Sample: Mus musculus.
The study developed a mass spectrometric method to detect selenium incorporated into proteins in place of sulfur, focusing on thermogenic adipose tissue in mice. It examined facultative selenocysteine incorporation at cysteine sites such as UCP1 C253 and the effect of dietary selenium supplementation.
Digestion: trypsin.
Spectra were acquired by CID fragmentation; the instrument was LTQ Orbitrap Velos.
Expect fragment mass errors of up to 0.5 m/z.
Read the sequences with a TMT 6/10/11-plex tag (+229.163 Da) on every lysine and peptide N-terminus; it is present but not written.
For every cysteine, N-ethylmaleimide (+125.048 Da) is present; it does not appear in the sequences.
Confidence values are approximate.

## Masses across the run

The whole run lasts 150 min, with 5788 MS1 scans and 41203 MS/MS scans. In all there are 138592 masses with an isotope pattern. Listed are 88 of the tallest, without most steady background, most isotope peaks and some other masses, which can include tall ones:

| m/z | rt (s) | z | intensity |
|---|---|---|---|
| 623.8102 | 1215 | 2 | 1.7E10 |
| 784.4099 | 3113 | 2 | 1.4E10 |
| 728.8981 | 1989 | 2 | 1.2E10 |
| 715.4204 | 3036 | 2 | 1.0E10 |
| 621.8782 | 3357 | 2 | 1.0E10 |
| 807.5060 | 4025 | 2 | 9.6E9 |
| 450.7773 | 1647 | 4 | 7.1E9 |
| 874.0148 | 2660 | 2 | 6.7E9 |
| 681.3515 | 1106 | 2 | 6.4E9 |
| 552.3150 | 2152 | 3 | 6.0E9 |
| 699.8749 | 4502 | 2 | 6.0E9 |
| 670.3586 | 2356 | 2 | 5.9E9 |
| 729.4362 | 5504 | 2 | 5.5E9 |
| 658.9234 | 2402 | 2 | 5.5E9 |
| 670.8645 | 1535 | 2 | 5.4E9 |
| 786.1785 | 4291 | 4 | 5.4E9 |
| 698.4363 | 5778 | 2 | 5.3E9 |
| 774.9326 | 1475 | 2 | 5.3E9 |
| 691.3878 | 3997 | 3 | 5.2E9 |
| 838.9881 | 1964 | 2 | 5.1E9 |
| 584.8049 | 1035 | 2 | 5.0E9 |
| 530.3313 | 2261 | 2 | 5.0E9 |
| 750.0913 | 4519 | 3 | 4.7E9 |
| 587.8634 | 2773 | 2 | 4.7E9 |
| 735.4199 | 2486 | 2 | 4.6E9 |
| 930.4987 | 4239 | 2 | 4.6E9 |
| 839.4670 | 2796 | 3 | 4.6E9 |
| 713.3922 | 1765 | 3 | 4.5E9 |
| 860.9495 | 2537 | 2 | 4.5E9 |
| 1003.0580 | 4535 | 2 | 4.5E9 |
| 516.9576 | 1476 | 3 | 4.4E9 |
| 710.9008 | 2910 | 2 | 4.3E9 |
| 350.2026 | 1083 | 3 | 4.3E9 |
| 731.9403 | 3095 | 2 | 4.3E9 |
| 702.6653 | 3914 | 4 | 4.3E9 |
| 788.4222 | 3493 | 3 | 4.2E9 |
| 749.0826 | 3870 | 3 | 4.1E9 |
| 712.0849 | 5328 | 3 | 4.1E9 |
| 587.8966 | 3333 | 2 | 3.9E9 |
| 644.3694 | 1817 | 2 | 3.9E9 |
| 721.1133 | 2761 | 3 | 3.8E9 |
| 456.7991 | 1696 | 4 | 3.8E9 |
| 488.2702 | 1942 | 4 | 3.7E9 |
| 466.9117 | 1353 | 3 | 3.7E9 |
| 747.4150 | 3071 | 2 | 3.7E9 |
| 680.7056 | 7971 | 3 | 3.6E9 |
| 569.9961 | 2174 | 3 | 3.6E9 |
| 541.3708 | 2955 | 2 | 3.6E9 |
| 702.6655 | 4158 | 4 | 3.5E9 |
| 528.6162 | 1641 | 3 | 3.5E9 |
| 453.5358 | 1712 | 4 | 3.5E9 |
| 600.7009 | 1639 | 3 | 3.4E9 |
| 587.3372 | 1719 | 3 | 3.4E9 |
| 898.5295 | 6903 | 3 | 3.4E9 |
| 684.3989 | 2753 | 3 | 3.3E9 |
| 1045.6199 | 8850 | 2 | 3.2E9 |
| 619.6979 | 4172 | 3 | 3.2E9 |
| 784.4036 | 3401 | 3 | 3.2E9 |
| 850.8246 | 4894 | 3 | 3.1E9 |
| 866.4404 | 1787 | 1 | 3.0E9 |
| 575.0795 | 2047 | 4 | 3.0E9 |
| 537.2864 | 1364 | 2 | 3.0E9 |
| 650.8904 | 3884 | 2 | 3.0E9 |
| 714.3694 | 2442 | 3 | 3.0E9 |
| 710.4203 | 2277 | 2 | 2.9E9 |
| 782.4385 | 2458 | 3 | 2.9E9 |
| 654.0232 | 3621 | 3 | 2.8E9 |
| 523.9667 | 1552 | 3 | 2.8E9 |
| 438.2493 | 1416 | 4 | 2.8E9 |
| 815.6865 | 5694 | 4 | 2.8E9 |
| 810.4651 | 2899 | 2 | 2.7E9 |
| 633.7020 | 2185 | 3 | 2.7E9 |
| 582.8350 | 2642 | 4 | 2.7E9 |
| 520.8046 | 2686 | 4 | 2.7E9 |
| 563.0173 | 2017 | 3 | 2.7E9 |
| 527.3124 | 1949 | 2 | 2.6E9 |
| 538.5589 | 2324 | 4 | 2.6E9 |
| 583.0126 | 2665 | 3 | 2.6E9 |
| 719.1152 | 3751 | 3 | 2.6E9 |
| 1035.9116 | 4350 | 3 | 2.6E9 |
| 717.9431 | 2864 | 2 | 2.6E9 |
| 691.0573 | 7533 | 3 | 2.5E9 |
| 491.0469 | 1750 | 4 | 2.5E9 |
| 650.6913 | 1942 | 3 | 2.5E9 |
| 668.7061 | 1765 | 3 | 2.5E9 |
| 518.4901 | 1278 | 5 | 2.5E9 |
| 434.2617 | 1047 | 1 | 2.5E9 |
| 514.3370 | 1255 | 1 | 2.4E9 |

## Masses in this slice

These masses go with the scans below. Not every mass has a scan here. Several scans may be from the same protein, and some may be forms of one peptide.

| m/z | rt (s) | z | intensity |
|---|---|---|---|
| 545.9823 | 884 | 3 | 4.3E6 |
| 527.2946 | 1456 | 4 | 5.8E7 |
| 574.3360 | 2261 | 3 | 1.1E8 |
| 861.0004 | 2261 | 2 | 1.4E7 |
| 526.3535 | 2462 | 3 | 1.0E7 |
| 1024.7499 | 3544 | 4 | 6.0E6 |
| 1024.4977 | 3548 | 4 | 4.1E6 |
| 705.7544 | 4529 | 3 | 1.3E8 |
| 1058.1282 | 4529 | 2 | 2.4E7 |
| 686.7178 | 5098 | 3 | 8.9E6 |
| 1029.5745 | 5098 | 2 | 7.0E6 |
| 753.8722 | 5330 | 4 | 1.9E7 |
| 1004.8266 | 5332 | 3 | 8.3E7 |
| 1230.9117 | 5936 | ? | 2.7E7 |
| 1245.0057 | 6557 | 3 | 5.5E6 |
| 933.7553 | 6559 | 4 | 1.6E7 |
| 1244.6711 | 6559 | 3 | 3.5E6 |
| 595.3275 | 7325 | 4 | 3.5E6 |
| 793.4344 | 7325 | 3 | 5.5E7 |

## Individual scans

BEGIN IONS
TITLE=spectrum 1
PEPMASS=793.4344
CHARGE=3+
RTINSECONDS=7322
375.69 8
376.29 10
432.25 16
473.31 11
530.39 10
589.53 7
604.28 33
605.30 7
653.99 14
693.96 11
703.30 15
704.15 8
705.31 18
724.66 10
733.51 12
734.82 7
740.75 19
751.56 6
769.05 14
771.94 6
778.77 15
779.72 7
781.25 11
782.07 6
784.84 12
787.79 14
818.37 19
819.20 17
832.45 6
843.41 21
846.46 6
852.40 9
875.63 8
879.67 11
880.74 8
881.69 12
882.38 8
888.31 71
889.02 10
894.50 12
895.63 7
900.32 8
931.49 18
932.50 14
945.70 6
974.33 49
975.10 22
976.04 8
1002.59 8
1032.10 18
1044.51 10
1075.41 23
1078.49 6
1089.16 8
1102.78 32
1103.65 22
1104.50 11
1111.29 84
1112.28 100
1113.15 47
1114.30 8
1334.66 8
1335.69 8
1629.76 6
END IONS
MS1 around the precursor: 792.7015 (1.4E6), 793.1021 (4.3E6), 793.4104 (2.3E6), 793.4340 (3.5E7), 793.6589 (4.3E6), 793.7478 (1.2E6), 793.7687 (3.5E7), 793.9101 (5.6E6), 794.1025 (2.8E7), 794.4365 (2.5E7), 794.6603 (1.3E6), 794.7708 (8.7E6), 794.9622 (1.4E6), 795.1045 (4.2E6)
Match: SDGDTILLNCLEAFKR
Probability correct: 0.99
Close rivals: -
Explained peaks: 375.69: y4++ | 1334.66: y8 | 724.66: y9++ | 781.25: y10++ | 888.31: y12++ | 945.70: y13++ | 974.33: y14++ | 432.25: b2 | 604.28: b4 | 705.31: b5 | 818.37: b6 | 931.49: b7 | 1044.51: b8 | 693.96: b10++ | 1102.78: b15++ | 733.51: y4-NH3 | 771.94: y10-H2O++ | 879.67: y5 or y12-NH3++ | 787.79: parent-H2O+++ | 605.30: b4 isotope

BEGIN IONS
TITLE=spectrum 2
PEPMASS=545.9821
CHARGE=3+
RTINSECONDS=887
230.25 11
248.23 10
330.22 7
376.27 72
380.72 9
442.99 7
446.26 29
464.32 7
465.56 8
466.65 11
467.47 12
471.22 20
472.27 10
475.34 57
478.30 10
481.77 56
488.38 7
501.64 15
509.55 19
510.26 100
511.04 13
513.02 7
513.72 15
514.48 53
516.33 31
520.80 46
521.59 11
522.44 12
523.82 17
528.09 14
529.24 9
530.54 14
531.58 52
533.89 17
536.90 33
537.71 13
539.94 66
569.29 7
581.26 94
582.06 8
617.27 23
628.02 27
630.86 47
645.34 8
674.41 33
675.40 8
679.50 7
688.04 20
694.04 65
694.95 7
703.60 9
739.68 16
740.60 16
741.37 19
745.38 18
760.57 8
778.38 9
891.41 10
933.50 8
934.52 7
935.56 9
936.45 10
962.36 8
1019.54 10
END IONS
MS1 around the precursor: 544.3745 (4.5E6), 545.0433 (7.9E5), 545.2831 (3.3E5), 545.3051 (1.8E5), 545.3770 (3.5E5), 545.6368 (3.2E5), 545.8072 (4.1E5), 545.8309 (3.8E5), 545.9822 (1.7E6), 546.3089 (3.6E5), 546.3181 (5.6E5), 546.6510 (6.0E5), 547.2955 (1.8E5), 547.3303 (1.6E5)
Match: RGSETMAGAAVK
Probability correct: 0.99
Close rivals: -
Explained peaks: 376.27: y1 | 475.34: y2 | 674.41: y5 | 745.38: y6 | 330.22: b4++ | 380.72: b5++ | 891.41: b6 | 446.26: b6++ | 962.36: b7 | 481.77: b7++ | 1019.54: b8 | 510.26: b8++ | 581.26: b10++ | 630.86: b11++ | 536.90: b9-H2O++ | 539.94: parent-H2O+++ | 675.40: y5 isotope

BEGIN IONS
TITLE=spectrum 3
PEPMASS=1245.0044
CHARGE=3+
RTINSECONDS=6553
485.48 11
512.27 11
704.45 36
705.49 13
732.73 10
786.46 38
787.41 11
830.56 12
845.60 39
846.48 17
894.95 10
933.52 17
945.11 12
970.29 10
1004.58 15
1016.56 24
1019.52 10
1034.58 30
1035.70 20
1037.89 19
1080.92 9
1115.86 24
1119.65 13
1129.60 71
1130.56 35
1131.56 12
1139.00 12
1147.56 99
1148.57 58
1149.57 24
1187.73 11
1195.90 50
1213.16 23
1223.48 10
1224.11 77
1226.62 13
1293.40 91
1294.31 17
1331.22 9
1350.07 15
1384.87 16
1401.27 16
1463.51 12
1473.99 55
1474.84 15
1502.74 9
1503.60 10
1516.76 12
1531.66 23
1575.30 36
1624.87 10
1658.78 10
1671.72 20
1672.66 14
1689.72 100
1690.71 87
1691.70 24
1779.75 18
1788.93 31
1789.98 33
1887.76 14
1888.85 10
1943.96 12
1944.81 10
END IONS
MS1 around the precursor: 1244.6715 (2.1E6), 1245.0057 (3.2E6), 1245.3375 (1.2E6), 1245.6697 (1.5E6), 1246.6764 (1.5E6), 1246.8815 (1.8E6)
Match: AALVSDFTLPEEGVSVVVPESSTALGQDGKDR as its M+1 isotope
Probability correct: 0.99
Close rivals: -
Explained peaks: 704.45: y4 | 1004.58: y7 | 1689.72: y14 | 845.60: y14++ | 1788.93: y15 | 894.95: y15++ | 1037.89: y18++ | 1115.86: y20++ | 1293.40: y23++ | 1350.07: y24++ | 1473.99: y26++ | 1531.66: y27++ | 1575.30: y28++ | 485.48: b3 | 786.46: b6 | 933.52: b7 | 1034.58: b8 | 1147.56: b9 | 1502.74: b12 | 1658.78: b14 | 1943.96: b17 | 1779.75: b31++ | 1016.56: b8-H2O | 1129.60: b9-H2O | 1226.62: b10-H2O | 1213.16: b22-H2O++ | 1119.65: a9 | 705.49: y4 isotope | 787.41: b6 isotope | 1035.70: b8 isotope | 1130.56: b9-H2O isotope | 1148.57: b9 isotope | 1503.60: b12 isotope | 1690.71: y14 isotope | 1789.98: y15 isotope | 1944.81: b17 isotope

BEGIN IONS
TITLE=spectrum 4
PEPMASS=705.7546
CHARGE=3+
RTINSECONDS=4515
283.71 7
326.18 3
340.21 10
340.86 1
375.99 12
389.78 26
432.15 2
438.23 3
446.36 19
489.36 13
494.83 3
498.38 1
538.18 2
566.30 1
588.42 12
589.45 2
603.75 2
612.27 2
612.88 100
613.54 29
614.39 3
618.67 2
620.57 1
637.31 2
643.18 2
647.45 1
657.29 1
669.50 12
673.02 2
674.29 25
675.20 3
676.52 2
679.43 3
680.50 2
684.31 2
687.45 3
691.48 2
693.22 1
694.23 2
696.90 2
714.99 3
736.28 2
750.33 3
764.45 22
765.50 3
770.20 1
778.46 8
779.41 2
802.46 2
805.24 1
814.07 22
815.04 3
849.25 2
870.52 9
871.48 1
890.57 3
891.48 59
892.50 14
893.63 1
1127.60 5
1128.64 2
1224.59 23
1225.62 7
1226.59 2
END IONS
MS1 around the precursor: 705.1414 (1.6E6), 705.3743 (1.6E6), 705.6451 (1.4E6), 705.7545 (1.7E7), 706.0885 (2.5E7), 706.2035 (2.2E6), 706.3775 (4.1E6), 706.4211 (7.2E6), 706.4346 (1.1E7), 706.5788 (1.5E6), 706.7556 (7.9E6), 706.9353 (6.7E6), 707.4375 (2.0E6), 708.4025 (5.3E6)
Match: AHQLVLPPCDVVIK
Probability correct: 0.99
Close rivals: -
Explained peaks: 489.36: y2 | 588.42: y3 | 687.45: y4 | 1127.60: y7 | 1224.59: y8 | 612.88: y8++ | 438.23: b2 | 283.71: b3++ | 679.43: b4 | 340.21: b4++ | 778.46: b5 | 389.78: b5++ | 891.48: b6 | 446.36: b6++ | 494.83: b7++ | 714.99: b10++ | 764.45: b11++ | 814.07: b12++ | 870.52: b13++ | 669.50: y9++ or y4-H2O | 589.45: y3 isotope | 680.50: b4 isotope | 779.41: b5 isotope | 892.50: b6 isotope | 1128.64: y7 isotope | 1225.62: y8 isotope

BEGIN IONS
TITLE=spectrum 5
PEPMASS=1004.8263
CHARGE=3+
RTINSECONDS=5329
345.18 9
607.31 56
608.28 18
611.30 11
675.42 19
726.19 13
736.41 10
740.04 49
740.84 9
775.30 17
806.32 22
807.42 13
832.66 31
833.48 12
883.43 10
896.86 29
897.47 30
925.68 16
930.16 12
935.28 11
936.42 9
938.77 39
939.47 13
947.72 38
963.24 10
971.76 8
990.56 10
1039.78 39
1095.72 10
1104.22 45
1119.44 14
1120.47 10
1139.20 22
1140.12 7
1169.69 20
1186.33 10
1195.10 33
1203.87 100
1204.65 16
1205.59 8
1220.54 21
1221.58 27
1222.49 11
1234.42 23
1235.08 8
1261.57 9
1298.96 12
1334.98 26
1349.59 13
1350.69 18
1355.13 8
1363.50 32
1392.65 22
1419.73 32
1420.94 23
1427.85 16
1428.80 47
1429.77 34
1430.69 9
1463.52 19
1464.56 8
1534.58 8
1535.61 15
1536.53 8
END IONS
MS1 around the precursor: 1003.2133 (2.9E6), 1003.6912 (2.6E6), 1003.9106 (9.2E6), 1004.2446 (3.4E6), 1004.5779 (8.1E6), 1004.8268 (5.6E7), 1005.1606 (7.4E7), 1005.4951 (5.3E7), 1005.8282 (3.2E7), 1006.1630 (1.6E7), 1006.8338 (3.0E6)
Match: DFDEKQQEANETLAEMEEELR
Probability correct: 0.99
Close rivals: -
Explained peaks: 806.32: y6 | 935.28: y7 | 1119.44: y9 | 1220.54: y10 | 1463.52: y12 | 1534.58: y13 | 1139.20: y17++ | 1203.87: y18++ | 1261.57: y19++ | 1334.98: y20++ | 345.18: b1 | 607.31: b3 | 736.41: b4 | 1221.58: b6 | 740.04: b8++ | 775.30: b9++ | 947.72: b12++ | 1039.78: b14++ | 1104.22: b15++ | 1169.69: b16++ | 1234.42: b17++ | 1298.96: b18++ | 1363.50: b19++ | 1419.73: b20++ | 832.66: b10++ or y14++ | 896.86: b11++ or y15++ | 1349.59: y11 or b7 | 608.28: b3 isotope | 807.42: y6 isotope | 1120.47: y9 isotope | 1222.49: b6 isotope | 1464.56: y12 isotope

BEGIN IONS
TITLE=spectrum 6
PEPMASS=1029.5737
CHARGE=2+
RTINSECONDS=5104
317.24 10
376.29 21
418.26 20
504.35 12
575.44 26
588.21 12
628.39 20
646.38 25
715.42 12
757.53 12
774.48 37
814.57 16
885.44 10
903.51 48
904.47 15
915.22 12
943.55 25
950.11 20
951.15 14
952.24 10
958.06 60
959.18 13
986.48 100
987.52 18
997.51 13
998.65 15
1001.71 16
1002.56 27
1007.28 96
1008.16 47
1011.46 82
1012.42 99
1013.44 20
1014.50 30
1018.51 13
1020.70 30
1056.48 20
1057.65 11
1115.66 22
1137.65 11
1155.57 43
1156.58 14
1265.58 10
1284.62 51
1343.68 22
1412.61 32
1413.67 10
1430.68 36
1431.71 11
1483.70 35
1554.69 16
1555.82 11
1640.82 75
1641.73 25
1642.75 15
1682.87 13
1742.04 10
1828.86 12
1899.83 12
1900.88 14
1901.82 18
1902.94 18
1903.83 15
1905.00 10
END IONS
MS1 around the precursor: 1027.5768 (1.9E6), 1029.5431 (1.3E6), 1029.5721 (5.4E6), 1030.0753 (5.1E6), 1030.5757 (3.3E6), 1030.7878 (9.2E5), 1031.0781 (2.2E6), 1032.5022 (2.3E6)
Match: STPLSCLVEQAAQK
Probability correct: 0.99
Close rivals: -
Explained peaks: 376.29: y1 | 504.35: y2 | 575.44: y3 | 646.38: y4 | 774.48: y5 | 903.51: y6 | 1002.56: y7 | 1115.66: y8 | 1343.68: y9 | 1430.68: y10 | 1640.82: y12 | 1742.04: y13 | 317.24: b1 | 418.26: b2 | 628.39: b4 | 715.42: b5 | 943.55: b6 | 1056.48: b7 | 1155.57: b8 | 1284.62: b9 | 1412.61: b10 | 1483.70: b11 | 1554.69: b12 | 1682.87: b13 | 885.44: y6-H2O | 1137.65: b8-H2O | 1020.70: parent-H2O++ | 904.47: y6 isotope | 1057.65: b7 isotope | 1156.58: b8 isotope | 1431.71: y10 isotope | 1555.82: b12 isotope | 1641.73: y12 isotope

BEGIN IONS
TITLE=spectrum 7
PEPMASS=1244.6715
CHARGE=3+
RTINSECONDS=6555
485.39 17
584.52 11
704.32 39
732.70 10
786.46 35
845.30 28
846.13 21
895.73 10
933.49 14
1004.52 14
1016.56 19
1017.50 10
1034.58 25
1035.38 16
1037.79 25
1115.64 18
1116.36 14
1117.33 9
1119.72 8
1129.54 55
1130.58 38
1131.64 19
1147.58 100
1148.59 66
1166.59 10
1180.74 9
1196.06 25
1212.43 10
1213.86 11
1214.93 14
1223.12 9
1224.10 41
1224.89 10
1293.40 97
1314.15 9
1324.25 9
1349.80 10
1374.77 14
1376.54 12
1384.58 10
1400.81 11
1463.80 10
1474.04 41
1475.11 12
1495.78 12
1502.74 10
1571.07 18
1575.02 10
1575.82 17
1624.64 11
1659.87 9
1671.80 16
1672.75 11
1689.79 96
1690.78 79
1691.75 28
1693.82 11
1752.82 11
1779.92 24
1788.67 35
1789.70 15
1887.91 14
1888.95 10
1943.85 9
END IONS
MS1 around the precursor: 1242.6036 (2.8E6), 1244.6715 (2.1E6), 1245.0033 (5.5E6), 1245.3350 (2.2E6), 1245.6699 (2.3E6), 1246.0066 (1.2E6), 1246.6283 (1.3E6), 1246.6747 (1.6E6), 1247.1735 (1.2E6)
Match: AALVSDFTLPEEGVSVVVPESSTALGQDGKDR
Probability correct: 0.99
Close rivals: -
Explained peaks: 704.32: y4 | 1004.52: y7 | 1376.54: y11 | 1463.80: y12 | 1689.79: y14 | 845.30: y14++ | 1788.67: y15 | 1887.91: y16 | 1037.79: y18++ | 1115.64: y20++ | 1293.40: y23++ | 1349.80: y24++ | 1474.04: y26++ | 1575.02: y28++ | 1624.64: y29++ | 485.39: b3 | 584.52: b4 | 786.46: b6 | 933.49: b7 | 1034.58: b8 | 1147.58: b9 | 1502.74: b12 | 1943.85: b17 | 1779.92: b31++ | 1575.82: y13-NH3 | 1016.56: b8-H2O | 1129.54: b9-H2O | 1671.80: y14-H2O or y30-H2O++ | 1017.50: b8-H2O isotope | 1130.58: b9-H2O isotope | 1148.59: b9 isotope | 1690.78: y14 isotope | 1789.70: y15 isotope | 1888.95: y16 isotope

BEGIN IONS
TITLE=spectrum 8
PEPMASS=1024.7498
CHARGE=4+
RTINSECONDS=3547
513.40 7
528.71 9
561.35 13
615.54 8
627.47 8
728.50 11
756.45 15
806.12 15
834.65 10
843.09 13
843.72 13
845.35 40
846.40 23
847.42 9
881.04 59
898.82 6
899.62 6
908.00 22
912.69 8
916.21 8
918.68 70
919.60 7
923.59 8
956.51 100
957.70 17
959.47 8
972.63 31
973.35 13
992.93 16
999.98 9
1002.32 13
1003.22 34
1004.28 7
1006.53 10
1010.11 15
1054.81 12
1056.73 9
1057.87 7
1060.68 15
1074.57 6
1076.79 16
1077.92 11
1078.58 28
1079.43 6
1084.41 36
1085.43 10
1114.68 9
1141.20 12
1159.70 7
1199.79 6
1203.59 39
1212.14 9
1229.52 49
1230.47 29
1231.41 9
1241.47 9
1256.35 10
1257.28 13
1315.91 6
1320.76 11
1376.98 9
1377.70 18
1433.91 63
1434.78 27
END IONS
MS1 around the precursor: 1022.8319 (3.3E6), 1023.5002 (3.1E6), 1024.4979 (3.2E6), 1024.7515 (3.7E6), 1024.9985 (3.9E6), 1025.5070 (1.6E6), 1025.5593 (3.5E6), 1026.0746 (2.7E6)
Match: THEDTTGQCGAETEEPEKIILPESAPEMPDTR as its M+1 isotope
Probability correct: 0.98
Close rivals: -
Explained peaks: 845.35: y7 | 916.21: y8 | 1003.22: y9 | 1229.52: y11 | 615.54: y11++ | 1076.79: y17++ | 1141.20: y18++ | 1256.35: y20++ | 923.59: y23+++ | 908.00: b14++ | 972.63: b15++ | 918.68: b20+++ | 1433.91: b21++ | 956.51: b21+++ | 1060.68: b24+++ | 1084.41: b25+++ | 1159.70: b27+++ | 1203.59: b28+++ | 728.50: b11++ or y13++ | 881.04: y21+++ or b19+++ | 1320.76: b19++ or y21++ | 846.40: y7 isotope | 1004.28: y9 isotope | 1230.47: y11 isotope

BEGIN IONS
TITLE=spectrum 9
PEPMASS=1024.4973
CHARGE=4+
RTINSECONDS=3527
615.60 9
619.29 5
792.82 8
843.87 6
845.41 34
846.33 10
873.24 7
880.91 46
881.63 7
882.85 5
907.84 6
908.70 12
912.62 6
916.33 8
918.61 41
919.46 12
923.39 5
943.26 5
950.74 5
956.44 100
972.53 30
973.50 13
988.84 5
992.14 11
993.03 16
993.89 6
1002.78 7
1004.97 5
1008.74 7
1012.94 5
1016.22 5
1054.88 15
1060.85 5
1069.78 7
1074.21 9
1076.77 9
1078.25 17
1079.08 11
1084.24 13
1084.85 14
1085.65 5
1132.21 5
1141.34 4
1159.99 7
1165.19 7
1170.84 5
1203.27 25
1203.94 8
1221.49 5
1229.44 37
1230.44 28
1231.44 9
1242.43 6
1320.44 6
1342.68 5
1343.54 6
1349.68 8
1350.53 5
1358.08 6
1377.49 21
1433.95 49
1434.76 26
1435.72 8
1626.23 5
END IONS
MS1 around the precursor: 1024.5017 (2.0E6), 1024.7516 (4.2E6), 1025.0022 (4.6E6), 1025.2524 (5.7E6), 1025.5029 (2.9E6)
Match: THEDTTGQCGAETEEPEKIILPESAPEMPDTR
Probability correct: 0.90
Close rivals: -
Explained peaks: 619.29: y5 | 845.41: y7 | 916.33: y8 | 1229.44: y11 | 615.60: y11++ | 1342.68: y12 | 1076.77: y17++ | 1141.34: y18++ | 792.82: b12++ | 907.84: b14++ | 972.53: b15++ | 1377.49: b20++ | 918.61: b20+++ | 1433.95: b21++ | 956.44: b21+++ | 1084.24: b25+++ | 1203.27: b28+++ | 880.91: y21+++ or b19+++ | 846.33: y7 isotope | 1230.44: y11 isotope

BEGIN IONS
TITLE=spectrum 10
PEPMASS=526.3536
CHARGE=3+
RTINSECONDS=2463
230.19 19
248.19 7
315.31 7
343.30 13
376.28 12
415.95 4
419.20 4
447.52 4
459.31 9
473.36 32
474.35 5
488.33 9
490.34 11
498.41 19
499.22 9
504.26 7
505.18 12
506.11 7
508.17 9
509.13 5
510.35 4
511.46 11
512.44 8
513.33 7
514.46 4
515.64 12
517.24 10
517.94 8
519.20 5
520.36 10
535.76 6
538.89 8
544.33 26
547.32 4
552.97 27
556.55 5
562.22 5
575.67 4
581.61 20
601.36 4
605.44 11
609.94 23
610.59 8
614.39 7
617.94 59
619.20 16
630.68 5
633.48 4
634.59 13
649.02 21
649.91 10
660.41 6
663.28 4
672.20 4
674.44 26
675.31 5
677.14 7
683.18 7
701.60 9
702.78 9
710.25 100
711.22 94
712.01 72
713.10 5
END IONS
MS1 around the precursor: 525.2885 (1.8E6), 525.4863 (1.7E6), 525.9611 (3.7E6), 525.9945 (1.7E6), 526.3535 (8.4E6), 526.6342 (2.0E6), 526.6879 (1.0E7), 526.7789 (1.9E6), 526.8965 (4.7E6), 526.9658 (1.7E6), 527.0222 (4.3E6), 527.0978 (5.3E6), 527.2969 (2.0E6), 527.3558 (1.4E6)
Match: LFGLSKPK
Probability correct: 0.99
Close rivals: -
Explained peaks: 376.28: y1 | 473.36: y2 | 459.31: y4++ | 617.94: y7++ | 343.30: b1 | 490.34: b2 | 547.32: b3 | 660.41: b4 | 552.97: b6++ | 315.31: a1 | 474.35: y2 isotope

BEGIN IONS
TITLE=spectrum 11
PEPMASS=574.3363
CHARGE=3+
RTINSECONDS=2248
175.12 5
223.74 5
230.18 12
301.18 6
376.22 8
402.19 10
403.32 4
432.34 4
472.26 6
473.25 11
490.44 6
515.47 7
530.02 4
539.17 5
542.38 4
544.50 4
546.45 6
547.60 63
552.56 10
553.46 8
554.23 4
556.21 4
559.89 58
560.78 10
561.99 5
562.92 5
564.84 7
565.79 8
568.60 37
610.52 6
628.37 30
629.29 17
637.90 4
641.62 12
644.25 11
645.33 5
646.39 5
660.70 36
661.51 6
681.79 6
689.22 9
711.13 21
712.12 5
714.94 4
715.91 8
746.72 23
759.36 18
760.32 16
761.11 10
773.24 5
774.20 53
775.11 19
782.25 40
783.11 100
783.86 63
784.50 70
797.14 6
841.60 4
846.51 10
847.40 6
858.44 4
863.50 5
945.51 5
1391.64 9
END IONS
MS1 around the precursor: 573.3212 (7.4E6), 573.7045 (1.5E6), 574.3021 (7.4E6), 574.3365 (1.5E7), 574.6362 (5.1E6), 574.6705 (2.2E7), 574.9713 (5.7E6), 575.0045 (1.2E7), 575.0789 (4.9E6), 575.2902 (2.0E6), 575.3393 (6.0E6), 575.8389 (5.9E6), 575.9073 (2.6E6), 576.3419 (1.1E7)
Match: ATPEMVSMLKR
Probability correct: 0.99
Close rivals: -
Explained peaks: 175.12: y1 | 863.50: y5 | 432.34: y5++ | 547.60: y7++ | 660.70: y9++ | 711.13: y10++ | 301.18: b1 | 402.19: b2 | 628.37: b4 | 759.36: b5 | 858.44: b6 | 945.51: b7 | 774.20: b10++ | 846.51: y5-NH3 | 568.60: parent-H2O+++ | 847.40: y5-NH3 isotope

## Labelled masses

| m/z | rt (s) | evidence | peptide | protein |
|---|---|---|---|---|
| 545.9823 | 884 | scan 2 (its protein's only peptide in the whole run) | RGSETMAGAAVK | Naxe (rests on one peptide) |
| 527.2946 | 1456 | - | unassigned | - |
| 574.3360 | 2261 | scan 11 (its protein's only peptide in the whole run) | ATPEMVSMLKR | Gcdh (rests on one peptide) |
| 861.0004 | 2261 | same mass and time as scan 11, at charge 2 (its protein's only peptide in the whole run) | ATPEMVSMLKR | Gcdh (rests on one peptide) |
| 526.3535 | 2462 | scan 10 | LFGLSKPK | Akap13 (or a close relative) |
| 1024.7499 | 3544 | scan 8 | THEDTTGQCGAETEEPEKIILPESAPEMPDTR as its M+1 isotope | Akap13 (or a close relative) |
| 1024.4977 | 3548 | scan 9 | THEDTTGQCGAETEEPEKIILPESAPEMPDTR | Akap13 (or a close relative) |
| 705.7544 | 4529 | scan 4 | AHQLVLPPCDVVIK | FAM120A (or a close relative) |
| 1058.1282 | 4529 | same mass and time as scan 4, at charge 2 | AHQLVLPPCDVVIK | FAM120A (or a close relative) |
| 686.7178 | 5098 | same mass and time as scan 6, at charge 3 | STPLSCLVEQAAQK | Zfyve26 |
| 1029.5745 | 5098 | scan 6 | STPLSCLVEQAAQK | Zfyve26 |
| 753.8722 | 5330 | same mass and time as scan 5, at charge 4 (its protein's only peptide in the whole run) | DFDEKQQEANETLAEMEEELR | Vti1b (rests on one peptide) |
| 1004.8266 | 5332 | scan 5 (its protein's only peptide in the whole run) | DFDEKQQEANETLAEMEEELR | Vti1b (rests on one peptide) |
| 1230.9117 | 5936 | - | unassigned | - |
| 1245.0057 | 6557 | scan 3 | AALVSDFTLPEEGVSVVVPESSTALGQDGKDR as its M+1 isotope | Akap13 (or a close relative) |
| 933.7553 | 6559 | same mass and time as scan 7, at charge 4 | AALVSDFTLPEEGVSVVVPESSTALGQDGKDR | Akap13 (or a close relative) |
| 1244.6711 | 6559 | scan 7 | AALVSDFTLPEEGVSVVVPESSTALGQDGKDR | Akap13 (or a close relative) |
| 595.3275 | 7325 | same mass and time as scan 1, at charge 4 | SDGDTILLNCLEAFKR | Zfyve26 |
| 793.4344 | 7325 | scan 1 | SDGDTILLNCLEAFKR | Zfyve26 |

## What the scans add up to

- Scans 1 and 6: 2 peptides of Zinc finger FYVE domain-containing protein 26 (Zfyve26, Q5DU37). These scans cover residues 1096-1109 and 2428-2443 of its 2529 residues.
- Scans 3, 7, 8, 9 and 10: 3 peptides of Isoform 2 of A-kinase anchor protein 13 (Akap13, E9Q394-2). These scans cover residues 887-918, 1281-1312 and 2714-2721 of its 2754 residues. Each could also come from a close relative.